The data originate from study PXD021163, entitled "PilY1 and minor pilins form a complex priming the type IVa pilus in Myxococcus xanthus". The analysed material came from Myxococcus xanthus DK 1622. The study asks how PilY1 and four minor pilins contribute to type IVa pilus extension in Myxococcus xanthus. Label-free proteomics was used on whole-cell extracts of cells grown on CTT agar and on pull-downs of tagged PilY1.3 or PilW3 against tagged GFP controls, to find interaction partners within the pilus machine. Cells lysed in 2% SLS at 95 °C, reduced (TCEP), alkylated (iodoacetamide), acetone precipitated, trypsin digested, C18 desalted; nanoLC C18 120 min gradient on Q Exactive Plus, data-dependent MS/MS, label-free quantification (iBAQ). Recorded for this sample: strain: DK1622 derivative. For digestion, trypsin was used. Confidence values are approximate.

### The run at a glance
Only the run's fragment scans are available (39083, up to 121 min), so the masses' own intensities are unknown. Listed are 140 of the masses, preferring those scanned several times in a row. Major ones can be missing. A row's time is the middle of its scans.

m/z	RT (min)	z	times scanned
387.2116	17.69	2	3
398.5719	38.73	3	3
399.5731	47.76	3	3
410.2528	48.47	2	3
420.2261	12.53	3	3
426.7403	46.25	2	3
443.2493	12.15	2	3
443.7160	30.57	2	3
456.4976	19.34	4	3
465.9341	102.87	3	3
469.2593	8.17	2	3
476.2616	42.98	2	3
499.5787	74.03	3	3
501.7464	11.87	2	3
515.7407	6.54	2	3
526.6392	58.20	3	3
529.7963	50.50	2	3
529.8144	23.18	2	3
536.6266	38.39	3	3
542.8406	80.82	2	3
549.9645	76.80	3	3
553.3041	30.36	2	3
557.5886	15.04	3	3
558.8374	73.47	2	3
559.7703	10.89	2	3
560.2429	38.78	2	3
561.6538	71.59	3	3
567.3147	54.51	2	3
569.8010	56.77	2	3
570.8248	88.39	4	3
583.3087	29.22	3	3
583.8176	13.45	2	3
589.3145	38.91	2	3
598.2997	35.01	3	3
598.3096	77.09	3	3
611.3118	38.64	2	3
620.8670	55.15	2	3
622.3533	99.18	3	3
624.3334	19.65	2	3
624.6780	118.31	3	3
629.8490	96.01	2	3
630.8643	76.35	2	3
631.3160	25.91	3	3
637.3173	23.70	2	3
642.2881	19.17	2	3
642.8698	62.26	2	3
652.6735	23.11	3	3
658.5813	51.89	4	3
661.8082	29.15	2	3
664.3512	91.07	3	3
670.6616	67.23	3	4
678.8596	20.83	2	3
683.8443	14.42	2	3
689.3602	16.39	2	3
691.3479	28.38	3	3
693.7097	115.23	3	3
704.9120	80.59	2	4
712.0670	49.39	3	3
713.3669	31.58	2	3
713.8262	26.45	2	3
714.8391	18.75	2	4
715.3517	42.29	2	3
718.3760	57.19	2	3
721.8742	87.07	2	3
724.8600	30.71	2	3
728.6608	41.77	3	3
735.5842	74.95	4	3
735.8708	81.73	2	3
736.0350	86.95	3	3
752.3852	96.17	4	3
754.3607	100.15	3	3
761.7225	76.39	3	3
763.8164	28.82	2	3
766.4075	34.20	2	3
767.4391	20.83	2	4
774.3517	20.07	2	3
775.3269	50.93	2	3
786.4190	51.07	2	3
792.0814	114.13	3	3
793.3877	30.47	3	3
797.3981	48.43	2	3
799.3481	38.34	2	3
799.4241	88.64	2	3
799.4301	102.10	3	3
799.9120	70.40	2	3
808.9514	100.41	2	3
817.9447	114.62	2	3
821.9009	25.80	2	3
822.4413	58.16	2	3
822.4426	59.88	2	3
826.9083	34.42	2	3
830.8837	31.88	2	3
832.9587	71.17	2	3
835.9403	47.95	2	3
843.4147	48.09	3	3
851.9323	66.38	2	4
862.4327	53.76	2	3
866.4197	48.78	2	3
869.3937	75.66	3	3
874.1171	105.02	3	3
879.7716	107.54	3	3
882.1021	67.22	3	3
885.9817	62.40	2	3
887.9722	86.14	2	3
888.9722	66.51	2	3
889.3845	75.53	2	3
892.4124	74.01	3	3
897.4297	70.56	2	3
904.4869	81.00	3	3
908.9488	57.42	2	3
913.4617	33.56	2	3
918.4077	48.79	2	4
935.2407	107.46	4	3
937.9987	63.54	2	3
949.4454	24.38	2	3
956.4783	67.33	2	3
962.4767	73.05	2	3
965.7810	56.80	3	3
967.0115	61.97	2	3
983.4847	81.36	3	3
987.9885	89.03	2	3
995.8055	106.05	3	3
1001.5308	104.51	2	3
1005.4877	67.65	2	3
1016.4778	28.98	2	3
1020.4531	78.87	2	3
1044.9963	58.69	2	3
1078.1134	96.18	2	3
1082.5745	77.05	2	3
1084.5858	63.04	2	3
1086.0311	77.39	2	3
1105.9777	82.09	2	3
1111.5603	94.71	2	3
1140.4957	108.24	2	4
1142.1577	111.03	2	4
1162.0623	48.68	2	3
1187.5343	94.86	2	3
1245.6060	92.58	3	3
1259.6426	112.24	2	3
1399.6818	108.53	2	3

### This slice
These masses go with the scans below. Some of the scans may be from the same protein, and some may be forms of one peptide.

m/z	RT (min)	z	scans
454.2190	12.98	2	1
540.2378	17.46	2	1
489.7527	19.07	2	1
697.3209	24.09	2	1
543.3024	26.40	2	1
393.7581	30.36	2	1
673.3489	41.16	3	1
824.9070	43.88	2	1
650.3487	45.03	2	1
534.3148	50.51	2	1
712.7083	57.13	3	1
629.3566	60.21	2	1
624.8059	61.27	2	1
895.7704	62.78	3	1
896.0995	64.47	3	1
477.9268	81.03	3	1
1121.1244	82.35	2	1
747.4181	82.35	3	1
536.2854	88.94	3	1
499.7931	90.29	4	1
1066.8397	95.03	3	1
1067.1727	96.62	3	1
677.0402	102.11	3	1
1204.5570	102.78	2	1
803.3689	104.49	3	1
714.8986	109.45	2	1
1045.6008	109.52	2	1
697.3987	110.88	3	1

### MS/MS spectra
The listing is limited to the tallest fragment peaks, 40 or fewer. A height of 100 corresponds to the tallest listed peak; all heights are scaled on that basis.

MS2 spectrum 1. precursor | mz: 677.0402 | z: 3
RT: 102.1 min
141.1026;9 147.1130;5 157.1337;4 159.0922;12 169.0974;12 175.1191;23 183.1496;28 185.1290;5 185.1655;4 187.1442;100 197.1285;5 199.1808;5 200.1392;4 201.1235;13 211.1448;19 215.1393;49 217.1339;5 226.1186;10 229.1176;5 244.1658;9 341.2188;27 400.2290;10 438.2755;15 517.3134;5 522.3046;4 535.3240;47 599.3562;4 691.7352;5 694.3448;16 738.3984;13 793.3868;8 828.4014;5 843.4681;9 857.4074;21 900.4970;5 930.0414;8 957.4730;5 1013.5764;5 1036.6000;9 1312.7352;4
Proposed peptide: TLEPLYDAIIN(+0.98)HIPPPPK (0.95)
Identified fragments: 187.1442 -> a2+, 215.1393 -> b2+, 535.3240 -> y5+, 183.1496 -> int PL-CO, 341.2188 -> y3+, 211.1448 -> int PL, 438.2755 -> y4+, 738.3984 -> y13++, 201.1235 -> int IN(+0.98)-CO, 244.1658 -> y2+, 843.4681 -> y15++, 197.1285 -> b2-H2O+, 147.1130 -> y1+, 185.1290 -> int AI, 229.1176 -> int IN(+0.98), 1013.5764 -> y9+, 900.4970 -> y8+, 1312.7352 -> y12+, 599.3562 -> y11++, 157.1337 -> int AI-CO

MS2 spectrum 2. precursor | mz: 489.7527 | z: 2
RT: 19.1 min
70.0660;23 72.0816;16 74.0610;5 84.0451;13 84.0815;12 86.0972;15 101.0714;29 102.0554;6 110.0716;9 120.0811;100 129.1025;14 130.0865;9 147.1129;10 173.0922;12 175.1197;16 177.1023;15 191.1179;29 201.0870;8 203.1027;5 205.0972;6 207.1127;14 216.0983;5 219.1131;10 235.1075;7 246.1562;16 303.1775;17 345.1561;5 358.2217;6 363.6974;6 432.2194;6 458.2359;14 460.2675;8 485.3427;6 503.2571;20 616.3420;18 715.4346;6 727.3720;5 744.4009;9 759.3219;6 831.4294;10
Proposed peptide: FSQLAEQR (0.99)
Identified fragments: 120.0811 -> imm F, 101.0714 -> imm Q, 503.2571 -> y4+, 616.3420 -> y5+, 303.1775 -> y2+, 175.1197 -> y1+, 86.0972 -> imm L/I, 207.1127 -> a2+, 458.2359 -> b4-H2O+, 84.0451 -> imm E-H2O, 173.0922 -> int AE-CO, 831.4294 -> y7+, 744.4009 -> y6+, 201.0870 -> int AE, 235.1075 -> b2+, 102.0554 -> imm E, 432.2194 -> y3+, 363.6974 -> y6-H2O++, 216.0983 -> int SQ, 727.3720 -> y6-NH3+, 345.1561 -> b3-H2O+

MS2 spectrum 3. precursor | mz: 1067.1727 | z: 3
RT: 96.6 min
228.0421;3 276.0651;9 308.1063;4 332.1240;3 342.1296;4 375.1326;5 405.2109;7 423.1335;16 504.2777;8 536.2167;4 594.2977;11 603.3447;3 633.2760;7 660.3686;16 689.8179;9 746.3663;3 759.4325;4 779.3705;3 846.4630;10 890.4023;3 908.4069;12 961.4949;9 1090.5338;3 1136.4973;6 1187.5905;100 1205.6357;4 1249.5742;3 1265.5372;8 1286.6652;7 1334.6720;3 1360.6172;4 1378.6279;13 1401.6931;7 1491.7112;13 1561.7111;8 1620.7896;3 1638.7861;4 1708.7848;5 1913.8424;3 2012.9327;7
Proposed peptide: EIDGQVHEPMELLFC(+57.02)DVPEN(+0.98)SVGVVTER (0.99)
Identified fragments: 1187.5905 -> y11+, 660.3686 -> y6+, 423.1335 -> int FC(+57.02)D, 1491.7112 -> b13+, 1378.6279 -> b12+, 908.4069 -> b8+, 594.2977 -> y11++, 846.4630 -> y8+, 689.8179 -> b12++, 961.4949 -> y9+, 276.0651 -> int C(+57.02)D, 1561.7111 -> y14+, 504.2777 -> y4+, 1265.5372 -> b11+, 1286.6652 -> y12+, 405.2109 -> y3+, 1401.6931 -> y13+, 633.2760 -> b11++, 2012.9327 -> b17+, 1136.4973 -> b10+, 375.1326 -> int C(+57.02)DV, 1708.7848 -> y15+, 342.1296 -> int PEN(+0.98), 1638.7861 -> b14+, 1360.6172 -> b12-H2O+, 759.4325 -> y7+, 536.2167 -> int LFC(+57.02)D, 308.1063 -> int FC(+57.02), 1620.7896 -> b14-H2O+, 603.3447 -> y5+, 1090.5338 -> y10+, 1913.8424 -> b16+, 746.3663 -> b13++, 890.4023 -> b8-H2O+, 779.3705 -> b7+

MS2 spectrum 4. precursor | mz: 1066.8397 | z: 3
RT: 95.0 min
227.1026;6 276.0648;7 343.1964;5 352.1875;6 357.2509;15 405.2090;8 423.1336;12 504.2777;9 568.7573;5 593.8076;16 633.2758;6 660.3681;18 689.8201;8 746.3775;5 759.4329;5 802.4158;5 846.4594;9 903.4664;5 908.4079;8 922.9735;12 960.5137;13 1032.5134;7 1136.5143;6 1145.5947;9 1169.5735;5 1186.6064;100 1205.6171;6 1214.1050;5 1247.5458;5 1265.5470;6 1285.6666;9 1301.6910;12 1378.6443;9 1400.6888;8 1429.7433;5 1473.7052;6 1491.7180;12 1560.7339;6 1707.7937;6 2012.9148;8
Against scan 3, this peptide measures about 1.00 Da lighter. The peaks in common include that scan's b12++, b13+, b17+, y3+, y4+, y6+, y7+ and y8+. Shifted by that mass, divided by the ion's charge: that scan's y9+ to 960.5137, y11+ to 1186.6064, y11++ to 593.8076, y12+ to 1285.6666, y13+ to 1400.6888.
Proposed peptide: EIDGQVHEPMELLFC(+57.02)DVPENSVGVVTER (0.99)
Identified fragments: 1186.6064 -> y11+, 660.3681 -> y6+, 593.8076 -> y11++, 960.5137 -> y9+, 1491.7180 -> b13+, 423.1336 -> int FC(+57.02)D, 846.4594 -> y8+, 504.2777 -> y4+, 1378.6443 -> b12+, 1285.6666 -> y12+, 405.2090 -> y3+, 1400.6888 -> y13+, 908.4079 -> b8+, 689.8201 -> b12++, 2012.9148 -> b17+, 276.0648 -> int C(+57.02)D, 1707.7937 -> y15+, 1136.5143 -> b10+, 1265.5470 -> b11+, 1560.7339 -> y14+, 1473.7052 -> b13-H2O+, 633.2758 -> b11++, 227.1026 -> int EP, 568.7573 -> b10++, 1247.5458 -> b11-H2O+, 1169.5735 -> y11-NH3+, 759.4329 -> y7+
Apparently also in the isolation window: ATGLFVAIGHTPNTELFQGVLETHQGGYLK/3 at m/z 1066.89, with 343.1964 -> b4+, 802.4158 -> y7+, 903.4664 -> y8+, 1032.5134 -> y9+, 1145.5947 -> y10+, 1301.6910 -> y12+, 1429.7433 -> y13+

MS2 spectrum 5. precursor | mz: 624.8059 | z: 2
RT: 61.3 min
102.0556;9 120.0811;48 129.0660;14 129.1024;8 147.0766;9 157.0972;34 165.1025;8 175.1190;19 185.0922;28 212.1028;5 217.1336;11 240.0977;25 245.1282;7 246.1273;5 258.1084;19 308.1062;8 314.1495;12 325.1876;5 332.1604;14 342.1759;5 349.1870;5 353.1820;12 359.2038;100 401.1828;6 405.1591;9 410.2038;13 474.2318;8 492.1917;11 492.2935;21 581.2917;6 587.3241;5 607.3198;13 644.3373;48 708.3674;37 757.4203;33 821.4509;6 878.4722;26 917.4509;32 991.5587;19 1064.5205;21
Proposed peptide: SPFC(+57.02)LGIDPSR (0.99)
Identified fragments: 359.2038 -> y3+, 644.3373 -> y6+, 120.0811 -> imm F, 157.0972 -> a2+, 757.4203 -> y7+, 917.4509 -> y8+, 185.0922 -> b2+, 1064.5205 -> y9+, 175.1190 -> y1+, 332.1604 -> b3+, 314.1495 -> b3-H2O+, 217.1336 -> int PF-CO, 492.1917 -> b4+, 405.1591 -> int PFC(+57.02), 308.1062 -> int FC(+57.02), 474.2318 -> y4+, 245.1282 -> int PF, 581.2917 -> y10++, 342.1759 -> y3-NH3+
Apparently also in the isolation window: EQLGITDGFIR/2 at m/z 624.83, with 258.1084 -> b2+, 492.2935 -> y4+, 607.3198 -> y5+, 708.3674 -> y6+, 821.4509 -> y7+, 878.4722 -> y8+, 991.5587 -> y9+

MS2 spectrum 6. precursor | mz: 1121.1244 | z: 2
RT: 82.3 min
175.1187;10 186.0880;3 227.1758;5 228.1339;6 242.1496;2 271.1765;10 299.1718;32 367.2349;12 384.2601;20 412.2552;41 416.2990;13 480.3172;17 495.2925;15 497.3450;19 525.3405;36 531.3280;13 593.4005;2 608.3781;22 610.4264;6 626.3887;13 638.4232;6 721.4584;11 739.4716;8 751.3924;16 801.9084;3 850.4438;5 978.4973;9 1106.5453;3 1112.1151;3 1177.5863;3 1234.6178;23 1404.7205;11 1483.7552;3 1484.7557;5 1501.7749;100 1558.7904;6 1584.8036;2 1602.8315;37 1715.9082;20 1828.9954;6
Proposed peptide: LGGALLLTPGIGAQGAGFDDLKR selected as M+1 (0.99)
Identified fragments: 1501.7749 -> y15+, 412.2552 -> b5+, 1602.8315 -> y16+, 525.3405 -> b6+, 299.1718 -> b4+, 1234.6178 -> y12+, 384.2601 -> a5+, 1715.9082 -> y17+, 497.3450 -> a6+, 751.3924 -> y15++, 531.3280 -> y4+, 416.2990 -> y3+, 721.4584 -> b8-H2O+, 1404.7205 -> y14+, 175.1187 -> y1+, 271.1765 -> a4+, 978.4973 -> y9+, 739.4716 -> b8+, 638.4232 -> b7+, 228.1339 -> b3+, 610.4264 -> a7+, 1828.9954 -> y18+, 850.4438 -> y7+, 1484.7557 -> y15-NH3+, 227.1758 -> int LL, 1177.5863 -> y11+, 186.0880 -> int QG, 801.9084 -> y16++, 1112.1151 -> prec-NH3++, 1483.7552 -> y15-H2O+, 242.1496 -> int GAL, 1584.8036 -> y16-H2O+

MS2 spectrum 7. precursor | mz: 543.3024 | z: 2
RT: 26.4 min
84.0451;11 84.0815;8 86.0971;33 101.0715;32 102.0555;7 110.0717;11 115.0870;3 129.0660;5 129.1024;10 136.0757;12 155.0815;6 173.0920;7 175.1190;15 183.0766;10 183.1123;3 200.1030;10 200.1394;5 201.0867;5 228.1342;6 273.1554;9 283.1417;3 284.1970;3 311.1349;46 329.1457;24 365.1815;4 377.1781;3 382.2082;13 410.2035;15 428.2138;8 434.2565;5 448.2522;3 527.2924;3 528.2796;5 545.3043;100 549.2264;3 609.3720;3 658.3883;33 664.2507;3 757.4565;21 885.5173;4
Proposed peptide: EAQVIPTATR (0.99)
Identified fragments: 545.3043 -> y5+, 311.1349 -> b3-H2O+, 658.3883 -> y6+, 86.0971 -> imm L/I, 101.0715 -> imm Q, 329.1457 -> b3+, 757.4565 -> y7+, 410.2035 -> b4-H2O+, 175.1190 -> y1+, 84.0451 -> imm E-H2O, 183.0766 -> b2-H2O+, 200.1030 -> int AQ, 273.1554 -> y5++, 428.2138 -> b4+, 102.0555 -> a1+, 173.0920 -> a2+, 228.1342 -> int QV, 528.2796 -> y5-NH3+, 434.2565 -> y8-H2O++, 200.1394 -> int QV-CO, 201.0867 -> b2+, 885.5173 -> y8+, 448.2522 -> y4+, 527.2924 -> y5-H2O+

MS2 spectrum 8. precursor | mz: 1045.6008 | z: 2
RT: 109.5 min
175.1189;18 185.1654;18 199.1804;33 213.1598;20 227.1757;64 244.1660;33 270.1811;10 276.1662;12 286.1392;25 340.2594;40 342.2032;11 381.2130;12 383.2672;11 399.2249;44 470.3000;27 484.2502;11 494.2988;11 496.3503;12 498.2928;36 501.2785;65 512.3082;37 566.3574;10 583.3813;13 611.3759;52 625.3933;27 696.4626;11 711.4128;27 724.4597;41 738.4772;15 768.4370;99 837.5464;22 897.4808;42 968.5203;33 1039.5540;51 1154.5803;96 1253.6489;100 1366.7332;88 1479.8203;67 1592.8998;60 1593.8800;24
Proposed peptide: LVEGVILLVDAAEGPLPQTR (0.99)
Identified fragments: 1253.6489 -> y12+, 768.4370 -> y7+, 1154.5803 -> y11+, 1366.7332 -> y13+, 1479.8203 -> y14+, 501.2785 -> y4+, 227.1757 -> int IL, 1592.8998 -> y15+, 611.3759 -> b6+, 1039.5540 -> y10+, 399.2249 -> b4+, 897.4808 -> y8+, 724.4597 -> b7+, 340.2594 -> int ILL, 498.2928 -> b5+, 199.1804 -> int IL-CO, 968.5203 -> y9+, 711.4128 -> y6+, 470.3000 -> a5+, 286.1392 -> int VEG, 837.5464 -> b8+, 213.1598 -> b2+, 185.1654 -> a2+, 175.1189 -> y1+, 583.3813 -> a6+, 381.2130 -> b4-H2O+, 276.1662 -> y2+, 484.2502 -> y4-NH3+, 383.2672 -> int GVIL, 696.4626 -> a7+, 342.2032 -> b3+, 270.1811 -> int GVI

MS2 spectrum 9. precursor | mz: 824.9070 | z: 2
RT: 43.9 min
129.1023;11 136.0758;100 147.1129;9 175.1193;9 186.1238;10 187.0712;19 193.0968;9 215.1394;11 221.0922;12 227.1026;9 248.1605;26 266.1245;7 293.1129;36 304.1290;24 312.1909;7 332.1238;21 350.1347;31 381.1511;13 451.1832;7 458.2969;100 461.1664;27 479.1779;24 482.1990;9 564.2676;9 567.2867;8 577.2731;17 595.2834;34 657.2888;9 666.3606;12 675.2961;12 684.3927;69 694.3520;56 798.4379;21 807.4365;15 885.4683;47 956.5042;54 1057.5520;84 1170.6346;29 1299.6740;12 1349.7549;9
Proposed peptide: EGYELTASNPEPITK (0.99)
Identified fragments: 458.2969 -> y4+, 136.0758 -> imm Y, 1057.5520 -> y10+, 684.3927 -> y6+, 956.5042 -> y9+, 885.4683 -> y8+, 293.1129 -> int YE, 350.1347 -> b3+, 1170.6346 -> y11+, 461.1664 -> b4-H2O+, 248.1605 -> y2+, 479.1779 -> b4+, 798.4379 -> y7+, 332.1238 -> b3-H2O+, 187.0712 -> b2+, 221.0922 -> int GY, 1299.6740 -> y12+, 675.2961 -> b6-H2O+, 215.1394 -> int LT, 129.1023 -> y1-H2O+, 147.1129 -> y1+, 227.1026 -> int PE, 193.0968 -> int GY-CO, 451.1832 -> a4+, 312.1909 -> int PIT

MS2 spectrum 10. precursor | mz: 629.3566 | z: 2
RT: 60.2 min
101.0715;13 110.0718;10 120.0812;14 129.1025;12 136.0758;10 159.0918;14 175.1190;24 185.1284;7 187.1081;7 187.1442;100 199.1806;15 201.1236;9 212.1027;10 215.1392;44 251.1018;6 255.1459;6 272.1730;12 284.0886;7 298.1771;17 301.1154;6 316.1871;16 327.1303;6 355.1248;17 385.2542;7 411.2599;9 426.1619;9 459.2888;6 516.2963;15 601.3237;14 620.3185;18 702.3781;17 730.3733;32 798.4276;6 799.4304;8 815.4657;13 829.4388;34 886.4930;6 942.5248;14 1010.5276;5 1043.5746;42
Proposed peptide: TITLVESELPR (0.99)
Identified fragments: 187.1442 -> a2+, 215.1392 -> b2+, 1043.5746 -> y9+, 829.4388 -> y7+, 730.3733 -> y6+, 175.1190 -> y1+, 298.1771 -> b3-H2O+, 316.1871 -> b3+, 942.5248 -> y8+, 272.1730 -> y2+, 411.2599 -> b4-H2O+, 385.2542 -> y3+, 255.1459 -> y2-NH3+

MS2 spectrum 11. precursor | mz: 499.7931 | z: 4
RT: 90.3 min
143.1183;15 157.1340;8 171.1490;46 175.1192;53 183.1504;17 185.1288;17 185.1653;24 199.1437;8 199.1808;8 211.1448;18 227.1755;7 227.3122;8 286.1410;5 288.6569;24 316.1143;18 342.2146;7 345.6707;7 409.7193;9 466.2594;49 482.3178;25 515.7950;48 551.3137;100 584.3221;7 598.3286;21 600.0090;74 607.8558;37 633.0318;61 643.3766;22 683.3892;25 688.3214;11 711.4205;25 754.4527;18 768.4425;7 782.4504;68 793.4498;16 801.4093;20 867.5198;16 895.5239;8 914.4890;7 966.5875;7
Proposed peptide: VVGRGELALAVIIENMRR (0.99)
Identified fragments: 551.3137 -> y9++, 600.0090 -> y16+++, 782.4504 -> b8+, 633.0318 -> y17+++, 175.1192 -> y1+, 466.2594 -> y7++, 515.7950 -> y8++, 171.1490 -> a2+, 607.8558 -> y10++, 711.4205 -> b7+, 288.6569 -> y4++, 643.3766 -> y11++, 598.3286 -> b6+, 801.4093 -> y6-NH3+, 754.4527 -> a8+, 185.1288 -> int LA, 688.3214 -> y5-NH3+, 409.7193 -> y6++, 895.5239 -> b9+, 199.1437 -> b2+, 199.1808 -> int II-CO, 157.1340 -> int LA-CO, 227.1755 -> int II, 914.4890 -> y7-NH3+, 966.5875 -> b10+

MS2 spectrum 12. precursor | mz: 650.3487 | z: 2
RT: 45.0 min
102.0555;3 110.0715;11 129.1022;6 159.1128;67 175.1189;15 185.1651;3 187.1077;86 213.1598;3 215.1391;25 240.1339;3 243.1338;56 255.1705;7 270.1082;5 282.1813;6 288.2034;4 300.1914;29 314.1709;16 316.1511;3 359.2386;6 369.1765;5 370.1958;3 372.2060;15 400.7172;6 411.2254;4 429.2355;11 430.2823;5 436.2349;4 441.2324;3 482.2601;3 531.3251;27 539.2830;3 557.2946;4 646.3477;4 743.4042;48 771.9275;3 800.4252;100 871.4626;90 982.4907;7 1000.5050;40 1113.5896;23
Proposed peptide: SVLEAGPDTAALR (0.99)
Identified fragments: 800.4252 -> y8+, 871.4626 -> y9+, 187.1077 -> b2+, 159.1128 -> a2+, 243.1338 -> int LE, 743.4042 -> y7+, 1000.5050 -> y10+, 300.1914 -> b3+, 531.3251 -> y5+, 215.1391 -> int LE-CO, 1113.5896 -> y11+, 314.1709 -> int LEA, 372.2060 -> y7++, 175.1189 -> y1+, 429.2355 -> b4+, 982.4907 -> y10-H2O+, 282.1813 -> b3-H2O+, 359.2386 -> y3+, 400.7172 -> y8++, 270.1082 -> int GPD, 411.2254 -> b4-H2O+, 436.2349 -> y9++, 557.2946 -> b6+, 646.3477 -> y6+, 288.2034 -> y2+, 539.2830 -> b6-H2O+, 482.2601 -> b5-H2O+, 102.0555 -> imm E, 185.1651 -> int VL-CO, 213.1598 -> int VL

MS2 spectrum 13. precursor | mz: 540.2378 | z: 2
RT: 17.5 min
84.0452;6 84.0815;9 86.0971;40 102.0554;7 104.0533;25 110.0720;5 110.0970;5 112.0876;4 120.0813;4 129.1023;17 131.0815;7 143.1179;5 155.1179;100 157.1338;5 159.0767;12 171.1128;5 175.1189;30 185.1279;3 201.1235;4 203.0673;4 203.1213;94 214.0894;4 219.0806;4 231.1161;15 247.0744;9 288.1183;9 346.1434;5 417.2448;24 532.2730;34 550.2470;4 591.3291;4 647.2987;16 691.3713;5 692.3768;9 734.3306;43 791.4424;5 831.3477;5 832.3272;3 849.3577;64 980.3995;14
Proposed peptide: VMDSN(+0.98)DLER (0.99)
Identified fragments: 203.1213 -> a2+, 849.3577 -> y7+, 734.3306 -> y6+, 86.0971 -> imm L/I, 532.2730 -> y4+, 175.1189 -> y1+, 104.0533 -> imm M, 417.2448 -> y3+, 647.2987 -> y5+, 231.1161 -> b2+, 980.3995 -> y8+, 247.0744 -> int MD, 102.0554 -> imm E, 84.0452 -> imm E-H2O, 831.3477 -> y7-H2O+, 346.1434 -> b3+, 219.0806 -> int MD-CO, 112.0876 -> imm R-NH3, 203.0673 -> int DS, 832.3272 -> y7-NH3+

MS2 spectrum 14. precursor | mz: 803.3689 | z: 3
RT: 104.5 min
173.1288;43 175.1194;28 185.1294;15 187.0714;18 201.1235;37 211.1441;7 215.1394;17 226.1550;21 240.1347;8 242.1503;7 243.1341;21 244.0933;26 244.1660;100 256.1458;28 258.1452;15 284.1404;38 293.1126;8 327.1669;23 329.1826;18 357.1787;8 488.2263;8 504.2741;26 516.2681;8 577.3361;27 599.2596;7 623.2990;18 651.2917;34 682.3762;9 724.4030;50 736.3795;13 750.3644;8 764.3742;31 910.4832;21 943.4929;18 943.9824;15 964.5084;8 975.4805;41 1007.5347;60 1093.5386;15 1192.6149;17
Proposed peptide: GEGIMSSQFDGYEPWFGYIPK (0.90)
Identified fragments: 244.1660 -> y2+, 1007.5347 -> y8+, 724.4030 -> y6+, 651.2917 -> int PWFGY, 764.3742 -> int PWFGYI, 577.3361 -> y5+, 504.2741 -> y8++, 244.0933 -> b3+, 226.1550 -> y2-H2O+, 910.4832 -> y7+, 187.0714 -> b2+, 329.1826 -> a4+, 357.1787 -> b4+, 488.2263 -> int PWFG

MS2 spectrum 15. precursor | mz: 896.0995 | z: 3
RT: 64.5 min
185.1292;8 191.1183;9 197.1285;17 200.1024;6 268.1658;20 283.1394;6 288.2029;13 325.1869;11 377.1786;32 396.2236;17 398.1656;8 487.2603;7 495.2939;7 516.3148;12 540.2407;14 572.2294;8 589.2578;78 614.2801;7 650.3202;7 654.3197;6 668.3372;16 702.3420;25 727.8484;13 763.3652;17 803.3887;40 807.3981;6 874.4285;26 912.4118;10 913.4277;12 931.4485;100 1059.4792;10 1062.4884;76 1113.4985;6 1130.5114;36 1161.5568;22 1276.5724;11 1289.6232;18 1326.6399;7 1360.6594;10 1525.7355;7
Proposed peptide: AFN(+0.98)EKPGQDAAPVAGAVMGATLPDSDR (0.80) or AFNEKPGQ(+0.98)DAAPVAGAVMGATLPDSDR (0.05)
These differ only in where the modification sits.
Identified fragments, taking the likeliest candidate: 931.4485 -> y9+, 589.2578 -> y5+, 1062.4884 -> y10+, 803.3887 -> y7+, 1130.5114 -> b11+, 377.1786 -> y3+, 874.4285 -> y8+, 702.3420 -> y6+, 1161.5568 -> y11+, 268.1658 -> int APV, 1289.6232 -> y13+, 763.3652 -> b16++, 197.1285 -> int PV, 396.2236 -> int PVAGA, 540.2407 -> int PGQDAA, 727.8484 -> b15++, 325.1869 -> int PVAG, 1059.4792 -> b10+, 1360.6594 -> y14+, 191.1183 -> a2+, 398.1656 -> int PGQD, 572.2294 -> y5-NH3+, 495.2939 -> int PVAGAV, 1326.6399 -> b13+, 614.2801 -> b12++, 1525.7355 -> b16+, 283.1394 -> int PGQ, 200.1024 -> int AGA

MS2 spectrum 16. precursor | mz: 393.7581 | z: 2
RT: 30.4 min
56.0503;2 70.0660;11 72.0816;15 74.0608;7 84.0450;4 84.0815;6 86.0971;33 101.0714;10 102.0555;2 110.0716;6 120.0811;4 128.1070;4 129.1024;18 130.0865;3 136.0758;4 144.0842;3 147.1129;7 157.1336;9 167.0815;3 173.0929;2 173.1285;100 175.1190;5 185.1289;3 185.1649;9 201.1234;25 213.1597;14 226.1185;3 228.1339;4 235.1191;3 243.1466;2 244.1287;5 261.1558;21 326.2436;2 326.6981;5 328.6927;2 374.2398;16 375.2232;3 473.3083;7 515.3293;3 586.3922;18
Proposed peptide: TVLVINK (0.99)
Identified fragments: 173.1285 -> a2+, 86.0971 -> imm L/I, 201.1234 -> b2+, 261.1558 -> y2+, 129.1024 -> y1-H2O+, 586.3922 -> y5+, 374.2398 -> y3+, 72.0816 -> imm V, 213.1597 -> int VL, 185.1649 -> int VL-CO, 74.0608 -> a1+, 147.1129 -> y1+, 473.3083 -> y4+, 84.0815 -> imm K-NH3, 244.1287 -> y2-NH3+, 228.1339 -> int IN, 130.0865 -> y1-NH3+, 326.2436 -> int LVI, 243.1466 -> y2-H2O+

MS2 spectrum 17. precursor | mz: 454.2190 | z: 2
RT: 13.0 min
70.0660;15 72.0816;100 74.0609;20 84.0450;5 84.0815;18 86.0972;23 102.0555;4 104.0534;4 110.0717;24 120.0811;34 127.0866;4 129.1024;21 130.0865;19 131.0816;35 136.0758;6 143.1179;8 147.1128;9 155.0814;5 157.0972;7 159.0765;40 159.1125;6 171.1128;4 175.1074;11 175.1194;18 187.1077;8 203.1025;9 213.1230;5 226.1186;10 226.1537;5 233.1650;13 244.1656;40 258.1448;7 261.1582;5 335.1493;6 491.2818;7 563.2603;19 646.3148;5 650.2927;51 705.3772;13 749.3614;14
Proposed peptide: SAVSGAMER (0.99)
Identified fragments: 72.0816 -> imm V, 650.2927 -> y6+, 159.0765 -> b2+, 131.0816 -> a2+, 563.2603 -> y5+, 175.1194 -> y1+, 749.3614 -> y7+, 187.1077 -> int VS, 143.1179 -> int AV-CO, 258.1448 -> b3+, 159.1125 -> int VS-CO, 84.0450 -> imm E-H2O, 171.1128 -> int AV, 102.0555 -> imm E, 104.0534 -> imm M

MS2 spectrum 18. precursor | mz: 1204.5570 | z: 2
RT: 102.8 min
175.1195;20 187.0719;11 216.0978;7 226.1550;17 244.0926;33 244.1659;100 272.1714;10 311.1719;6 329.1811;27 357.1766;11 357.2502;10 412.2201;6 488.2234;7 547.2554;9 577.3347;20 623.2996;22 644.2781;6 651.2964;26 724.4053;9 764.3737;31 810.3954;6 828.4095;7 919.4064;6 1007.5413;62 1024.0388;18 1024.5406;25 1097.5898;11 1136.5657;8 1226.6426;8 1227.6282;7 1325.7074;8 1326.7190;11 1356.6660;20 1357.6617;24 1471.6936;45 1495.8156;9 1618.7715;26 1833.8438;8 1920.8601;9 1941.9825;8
The same neutral mass as scan 14, in a different charge state, but 2 min earlier. Shared peaks include scan 14's b2+, b3+, b4+, y2+, y5+, y6+ and y8+.
Proposed peptide: GEGIMSSQFDGYEPWFGYIPK (0.90)
Identified fragments: 244.1659 -> y2+, 1007.5413 -> y8+, 1471.6936 -> y12+, 244.0926 -> b3+, 764.3737 -> int PWFGYI, 329.1811 -> a4+, 651.2964 -> int PWFGY, 1618.7715 -> y13+, 1357.6617 -> y11+ M+1, 1356.6660 -> y11+, 577.3347 -> y5+, 226.1550 -> y2-H2O+, 357.1766 -> b4+, 187.0719 -> b2+, 357.2502 -> y3+, 1920.8601 -> y16+, 724.4053 -> y6+, 1833.8438 -> y15+, 1136.5657 -> y9+, 488.2234 -> b5+, 216.0978 -> a3+, 644.2781 -> b7-H2O+, 919.4064 -> b9-H2O+

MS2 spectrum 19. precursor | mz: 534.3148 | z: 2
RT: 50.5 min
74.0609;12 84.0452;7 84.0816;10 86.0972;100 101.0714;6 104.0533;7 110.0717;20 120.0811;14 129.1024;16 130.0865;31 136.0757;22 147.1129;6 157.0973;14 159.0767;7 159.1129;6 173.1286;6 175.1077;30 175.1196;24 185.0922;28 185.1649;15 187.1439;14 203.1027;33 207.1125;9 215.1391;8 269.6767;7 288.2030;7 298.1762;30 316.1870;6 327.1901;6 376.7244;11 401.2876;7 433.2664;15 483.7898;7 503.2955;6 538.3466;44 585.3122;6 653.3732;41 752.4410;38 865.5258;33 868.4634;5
Proposed peptide: TTLVDHLLR (0.99)
Identified fragments: 86.0972 -> imm L/I, 538.3466 -> y4+, 653.3732 -> y5+, 752.4410 -> y6+, 203.1027 -> b2+, 865.5258 -> y7+, 298.1762 -> b3-H2O+, 175.1077 -> a2+, 185.0922 -> b2-H2O+, 175.1196 -> y1+, 110.0717 -> imm H, 433.2664 -> y7++, 187.1439 -> int TL-CO, 74.0609 -> a1+, 376.7244 -> y6++, 215.1391 -> int TL, 401.2876 -> y3+, 288.2030 -> y2+, 269.6767 -> y4++, 483.7898 -> y8++, 316.1870 -> b3+, 327.1901 -> y5++

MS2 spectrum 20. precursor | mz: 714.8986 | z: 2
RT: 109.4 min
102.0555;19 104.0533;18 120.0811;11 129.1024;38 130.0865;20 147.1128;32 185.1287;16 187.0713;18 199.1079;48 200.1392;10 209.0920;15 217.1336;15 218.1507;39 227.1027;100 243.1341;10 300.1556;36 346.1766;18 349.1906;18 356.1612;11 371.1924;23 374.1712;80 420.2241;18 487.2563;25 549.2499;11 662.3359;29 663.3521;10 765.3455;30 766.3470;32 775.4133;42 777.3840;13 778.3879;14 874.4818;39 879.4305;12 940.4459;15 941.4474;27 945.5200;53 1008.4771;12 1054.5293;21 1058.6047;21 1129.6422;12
Proposed peptide: GELALAVIIENMR (0.99)
Identified fragments: 945.5200 -> y8+, 775.4133 -> y6+, 874.4818 -> y7+, 300.1556 -> b3+, 662.3359 -> y5+, 371.1924 -> b4+, 1058.6047 -> y9+, 102.0555 -> imm E, 187.0713 -> b2+, 104.0533 -> imm M, 1129.6422 -> y10+, 549.2499 -> y4+

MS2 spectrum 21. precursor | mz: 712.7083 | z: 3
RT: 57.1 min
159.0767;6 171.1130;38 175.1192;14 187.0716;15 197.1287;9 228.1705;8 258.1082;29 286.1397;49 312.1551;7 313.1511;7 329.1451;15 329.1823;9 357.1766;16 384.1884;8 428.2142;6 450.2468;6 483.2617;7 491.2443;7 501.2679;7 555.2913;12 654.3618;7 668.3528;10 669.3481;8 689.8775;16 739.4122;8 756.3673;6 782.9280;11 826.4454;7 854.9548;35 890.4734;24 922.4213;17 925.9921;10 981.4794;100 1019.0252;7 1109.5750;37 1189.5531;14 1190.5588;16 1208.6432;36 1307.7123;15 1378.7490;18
Proposed peptide: VADAAGSSVAVVKPQSAFFER (0.99)
Identified fragments: 981.4794 -> y8+, 286.1397 -> b3+, 171.1130 -> b2+, 1109.5750 -> y9+, 1208.6432 -> y10+, 854.9548 -> y16++, 258.1082 -> int ADA, 890.4734 -> y17++, 1378.7490 -> y12+, 689.8775 -> y12++, 357.1766 -> b4+, 329.1451 -> int ADAA, 1307.7123 -> y11+, 187.0716 -> int AD, 175.1192 -> y1+, 555.2913 -> y9++, 782.9280 -> y14++, 925.9921 -> y18++, 329.1823 -> a4+, 228.1705 -> int VK, 384.1884 -> int PQSA, 739.4122 -> y13++, 1019.0252 -> y20++, 826.4454 -> y15++, 491.2443 -> y8++, 313.1511 -> int PQS, 654.3618 -> y11++, 159.0767 -> int SA, 428.2142 -> b5+, 756.3673 -> y6+

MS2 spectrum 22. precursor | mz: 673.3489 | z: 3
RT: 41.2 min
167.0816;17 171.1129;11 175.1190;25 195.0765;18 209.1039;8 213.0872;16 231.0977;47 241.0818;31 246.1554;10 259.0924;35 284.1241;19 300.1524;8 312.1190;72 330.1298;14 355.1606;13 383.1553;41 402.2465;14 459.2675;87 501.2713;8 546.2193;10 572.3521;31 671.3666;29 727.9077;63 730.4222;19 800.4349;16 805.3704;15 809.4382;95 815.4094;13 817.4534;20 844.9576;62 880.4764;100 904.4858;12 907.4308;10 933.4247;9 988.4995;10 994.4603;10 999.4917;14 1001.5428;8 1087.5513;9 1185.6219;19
Proposed peptide: EEAAYIRPSPSSGTLGGVAR (0.99)
Identified fragments: 880.4764 -> y18++, 809.4382 -> y16++, 459.2675 -> y5+, 312.1190 -> b3-H2O+, 727.9077 -> y15++, 844.9576 -> y17++, 231.0977 -> a2+, 383.1553 -> b4-H2O+, 259.0924 -> b2+, 572.3521 -> y6+, 241.0818 -> b2-H2O+, 671.3666 -> y14++, 175.1190 -> y1+, 817.4534 -> y9+, 1185.6219 -> y13+, 730.4222 -> y8+, 999.4917 -> b9-H2O+, 402.2465 -> y4+, 330.1298 -> b3+, 815.4094 -> b7-H2O+, 904.4858 -> y10+, 171.1129 -> int LG, 246.1554 -> y2+, 546.2193 -> b5-H2O+, 1001.5428 -> y11+, 501.2713 -> y11++

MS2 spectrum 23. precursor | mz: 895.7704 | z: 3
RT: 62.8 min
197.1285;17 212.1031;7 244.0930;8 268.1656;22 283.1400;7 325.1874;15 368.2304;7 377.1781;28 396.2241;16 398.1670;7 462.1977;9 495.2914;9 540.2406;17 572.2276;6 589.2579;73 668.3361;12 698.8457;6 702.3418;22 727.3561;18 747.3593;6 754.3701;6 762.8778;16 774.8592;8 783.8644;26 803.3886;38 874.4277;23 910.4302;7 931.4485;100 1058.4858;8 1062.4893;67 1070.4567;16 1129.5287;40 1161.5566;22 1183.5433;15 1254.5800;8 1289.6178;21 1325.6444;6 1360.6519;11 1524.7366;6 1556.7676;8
Proposed peptide: AFNEKPGQDAAPVAGAVMGATLPDSDR (0.99)
Identified fragments: 931.4485 -> y9+, 589.2579 -> y5+, 1062.4893 -> y10+, 1129.5287 -> b11+, 803.3886 -> y7+, 377.1781 -> y3+, 874.4277 -> y8+, 268.1656 -> int APV, 702.3418 -> y6+, 1161.5566 -> y11+, 1289.6178 -> y13+, 727.3561 -> b15++, 540.2406 -> int PGQDAA, 197.1285 -> int PV, 762.8778 -> b16++, 396.2241 -> int PVAGA, 325.1874 -> int PVAG, 1360.6519 -> y14+, 495.2914 -> int PVAGAV, 462.1977 -> b4+, 1058.4858 -> b10+, 244.0930 -> int NE, 1556.7676 -> y16+, 398.1670 -> int PGQD, 283.1400 -> int PGQ, 572.2276 -> y5-NH3+, 1325.6444 -> b13+, 1524.7366 -> b16+, 698.8457 -> b14++

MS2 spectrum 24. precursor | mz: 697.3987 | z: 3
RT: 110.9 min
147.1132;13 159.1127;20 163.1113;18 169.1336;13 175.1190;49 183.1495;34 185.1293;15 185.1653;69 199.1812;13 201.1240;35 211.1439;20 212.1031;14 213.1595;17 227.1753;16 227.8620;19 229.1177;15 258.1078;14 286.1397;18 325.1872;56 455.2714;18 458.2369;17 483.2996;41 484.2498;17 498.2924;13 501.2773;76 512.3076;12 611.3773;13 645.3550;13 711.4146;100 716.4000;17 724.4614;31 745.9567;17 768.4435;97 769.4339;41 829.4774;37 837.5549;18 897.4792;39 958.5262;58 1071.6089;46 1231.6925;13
The same neutral mass as scan 8, in a different charge state. The peaks in common include that scan's b5+, b6+, b7+, y1+, y4+, y6+, y7+ and y8+.
Proposed peptide: LVEGVILLVDAAEGPLPQTR (0.99)
Identified fragments: 711.4146 -> y6+, 768.4435 -> y7+, 501.2773 -> y4+, 185.1653 -> a2+, 175.1190 -> y1+, 897.4792 -> y8+, 201.1240 -> int VE-CO, 183.1495 -> int PL-CO, 724.4614 -> b7+, 211.1439 -> int PL, 286.1397 -> int VEG, 213.1595 -> b2+, 484.2498 -> y4-NH3+, 227.1753 -> int IL, 229.1177 -> int VE, 258.1078 -> int DAA, 498.2924 -> b5+, 199.1812 -> int IL-CO, 611.3773 -> b6+

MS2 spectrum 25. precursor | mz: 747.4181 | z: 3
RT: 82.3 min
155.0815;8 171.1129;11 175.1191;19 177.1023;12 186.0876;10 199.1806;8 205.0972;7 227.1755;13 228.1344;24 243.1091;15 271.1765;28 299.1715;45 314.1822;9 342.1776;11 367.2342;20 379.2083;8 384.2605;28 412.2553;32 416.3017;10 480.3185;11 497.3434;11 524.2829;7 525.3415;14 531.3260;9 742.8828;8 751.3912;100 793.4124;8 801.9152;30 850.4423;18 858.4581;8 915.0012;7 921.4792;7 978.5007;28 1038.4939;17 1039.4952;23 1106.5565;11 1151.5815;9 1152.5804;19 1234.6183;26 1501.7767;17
Proposed peptide: LGGALLLTPGIGAQGAGFDDLKR (0.99)
Identified fragments: 751.3912 -> y15++, 299.1715 -> b4+, 412.2553 -> b5+, 801.9152 -> y16++, 978.5007 -> y9+, 384.2605 -> a5+, 271.1765 -> a4+, 1234.6183 -> y12+, 228.1344 -> b3+, 175.1191 -> y1+, 850.4423 -> y7+, 1501.7767 -> y15+, 525.3415 -> b6+, 227.1755 -> int LL, 177.1023 -> int GF-CO, 171.1129 -> b2+, 1106.5565 -> y10+, 497.3434 -> a6+, 186.0876 -> int QG, 416.3017 -> y3+, 531.3260 -> y4+, 199.1806 -> int LL-CO, 155.0815 -> int PG, 858.4581 -> y17++, 742.8828 -> y15-NH3++, 921.4792 -> y8+, 915.0012 -> y18++, 524.2829 -> int PGIGAQ, 205.0972 -> int GF

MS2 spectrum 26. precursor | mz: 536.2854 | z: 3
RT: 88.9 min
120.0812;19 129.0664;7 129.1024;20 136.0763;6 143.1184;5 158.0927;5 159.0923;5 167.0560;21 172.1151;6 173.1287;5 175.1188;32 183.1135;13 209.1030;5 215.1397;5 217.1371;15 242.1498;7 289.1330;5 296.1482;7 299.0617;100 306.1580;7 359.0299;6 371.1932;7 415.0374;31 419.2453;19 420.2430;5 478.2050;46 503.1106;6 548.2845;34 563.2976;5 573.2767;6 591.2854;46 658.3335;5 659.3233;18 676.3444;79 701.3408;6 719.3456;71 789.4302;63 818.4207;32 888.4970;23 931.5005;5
Proposed peptide: HGPEGLQVLQELMR (0.99)
Identified fragments: 676.3444 -> y5+, 719.3456 -> b7+, 789.4302 -> y6+, 478.2050 -> b5+, 591.2854 -> b6+, 548.2845 -> y4+, 175.1188 -> y1+, 818.4207 -> b8+, 888.4970 -> y7+, 419.2453 -> y3+, 659.3233 -> y5-NH3+, 306.1580 -> y2+, 242.1498 -> int LQ, 296.1482 -> b6++, 371.1932 -> int LQE, 701.3408 -> b7-H2O+, 573.2767 -> b6-H2O+, 289.1330 -> y2-NH3+, 563.2976 -> a6+, 931.5005 -> b9+, 658.3335 -> y5-H2O+, 158.0927 -> y1-NH3+

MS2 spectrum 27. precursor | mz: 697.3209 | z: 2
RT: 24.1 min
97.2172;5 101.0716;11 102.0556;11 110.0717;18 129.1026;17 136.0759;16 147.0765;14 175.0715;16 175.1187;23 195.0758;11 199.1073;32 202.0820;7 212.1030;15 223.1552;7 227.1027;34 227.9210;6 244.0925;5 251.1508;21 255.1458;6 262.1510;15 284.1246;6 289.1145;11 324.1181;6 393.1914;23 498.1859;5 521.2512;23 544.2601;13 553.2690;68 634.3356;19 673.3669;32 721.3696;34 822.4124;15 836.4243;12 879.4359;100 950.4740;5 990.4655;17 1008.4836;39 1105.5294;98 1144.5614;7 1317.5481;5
Proposed peptide: SSNPEGTSLQMSR (0.99)
Identified fragments: 879.4359 -> y8+, 1105.5294 -> y10+, 553.2690 -> y10++, 1008.4836 -> y9+, 721.3696 -> y6+, 227.1027 -> int PE, 199.1073 -> int PE-CO, 521.2512 -> y4+, 175.1187 -> y1+, 393.1914 -> y3+, 634.3356 -> y5+, 990.4655 -> y9-H2O+, 175.0715 -> b2+, 262.1510 -> y2+, 212.1030 -> int NP, 822.4124 -> y7+, 147.0765 -> a2+, 544.2601 -> y10-H2O++, 102.0556 -> imm E, 101.0716 -> imm Q, 289.1145 -> b3+, 202.0820 -> int SN, 284.1246 -> int PEG, 498.1859 -> b5-NH3+

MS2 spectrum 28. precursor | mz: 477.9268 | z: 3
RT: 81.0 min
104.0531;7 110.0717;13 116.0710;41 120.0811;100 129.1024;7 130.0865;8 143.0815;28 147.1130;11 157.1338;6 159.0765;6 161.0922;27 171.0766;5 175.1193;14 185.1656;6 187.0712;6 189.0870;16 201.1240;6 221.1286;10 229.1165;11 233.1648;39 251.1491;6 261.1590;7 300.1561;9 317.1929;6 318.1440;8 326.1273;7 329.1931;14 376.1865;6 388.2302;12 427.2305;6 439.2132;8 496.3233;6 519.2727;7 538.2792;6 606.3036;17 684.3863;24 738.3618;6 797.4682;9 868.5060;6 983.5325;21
Proposed peptide: STFIDALGMHLVK (0.99)
Identified fragments: 120.0811 -> imm F, 233.1648 -> int FI-CO, 161.0922 -> a2+, 684.3863 -> y6+, 983.5325 -> y9+, 189.0870 -> b2+, 110.0717 -> imm H, 147.1130 -> y1+, 229.1165 -> int ID, 797.4682 -> y7+, 300.1561 -> int IDA, 318.1440 -> b3-H2O+, 130.0865 -> y1-NH3+, 439.2132 -> int LGMH, 104.0531 -> imm M, 129.1024 -> y1-H2O+, 261.1590 -> int FI, 326.1273 -> int GMH, 376.1865 -> int FID, 496.3233 -> y4+, 159.0765 -> int DA-CO, 201.1240 -> int ID-CO, 868.5060 -> y8+, 251.1491 -> int HL, 187.0712 -> int DA, 171.0766 -> b2-H2O+

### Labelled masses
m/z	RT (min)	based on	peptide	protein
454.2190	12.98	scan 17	SAVSGAMER	LAO/AO transport system ATPase (Q1DA40)
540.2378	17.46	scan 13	VMDSN(+0.98)DLER	typA
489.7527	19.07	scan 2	FSQLAEQR	pyrF
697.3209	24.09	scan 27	SSNPEGTSLQMSR	pyrF
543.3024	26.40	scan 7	EAQVIPTATR	pyrF
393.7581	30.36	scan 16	TVLVINK	typA
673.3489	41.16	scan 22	EEAAYIRPSPSSGTLGGVAR	LAO/AO transport system ATPase (Q1DA40)
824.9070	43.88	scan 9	EGYELTASNPEPITK	typA
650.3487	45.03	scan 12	SVLEAGPDTAALR	pyrF
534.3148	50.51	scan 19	TTLVDHLLR	typA
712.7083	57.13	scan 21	VADAAGSSVAVVKPQSAFFER	pyrF
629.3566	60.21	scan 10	TITLVESELPR	LAO/AO transport system ATPase (Q1DA40)
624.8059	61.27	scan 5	SPFC(+57.02)LGIDPSR	pyrF
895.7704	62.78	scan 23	AFNEKPGQDAAPVAGAVMGATLPDSDR	pyrF
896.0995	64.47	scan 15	AFN(+0.98)EKPGQDAAPVAGAVMGATLPDSDR (site uncertain)	pyrF
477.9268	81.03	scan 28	STFIDALGMHLVK	LAO/AO transport system ATPase (Q1DA40)
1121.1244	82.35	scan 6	LGGALLLTPGIGAQGAGFDDLKR selected as M+1	pyrF
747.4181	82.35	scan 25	LGGALLLTPGIGAQGAGFDDLKR	pyrF
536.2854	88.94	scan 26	HGPEGLQVLQELMR	pyrF
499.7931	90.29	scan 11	VVGRGELALAVIIENMRR	typA
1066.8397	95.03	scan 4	EIDGQVHEPMELLFC(+57.02)DVPENSVGVVTER	typA
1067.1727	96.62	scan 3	EIDGQVHEPMELLFC(+57.02)DVPEN(+0.98)SVGVVTER	typA
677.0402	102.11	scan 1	TLEPLYDAIIN(+0.98)HIPPPPK	typA
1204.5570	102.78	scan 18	GEGIMSSQFDGYEPWFGYIPK	typA
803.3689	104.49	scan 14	GEGIMSSQFDGYEPWFGYIPK	typA
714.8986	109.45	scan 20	GELALAVIIENMR	typA
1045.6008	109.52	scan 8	LVEGVILLVDAAEGPLPQTR	typA
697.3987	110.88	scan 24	LVEGVILLVDAAEGPLPQTR	typA

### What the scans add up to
- Scans 1, 3, 4, 8, 9, 11, 13, 14, 16, 18, 19, 20 and 24: 10 peptides of Large ribosomal subunit assembly factor BipA (typA, Q1D6Z7). These scans cover residues 21-29, 44-52, 93-112, 125-131, 184-201, 360-420 and 463-483 of its 615 residues.
- Scans 2, 5, 6, 7, 12, 15, 21, 23, 25, 26 and 27: 9 peptides of Orotidine 5'-phosphate decarboxylase (pyrF, P24220). These scans cover residues 11-29, 51-85, 157-169, 186-212, 218-240 and 246-268 of its 288 residues.
- Scans 10, 17, 22 and 28: 4 peptides of LAO/AO transport system ATPase (MXAN_2262, Q1DA40). These scans cover residues 24-34, 67-79, 113-132 and 256-264 of its 327 residues.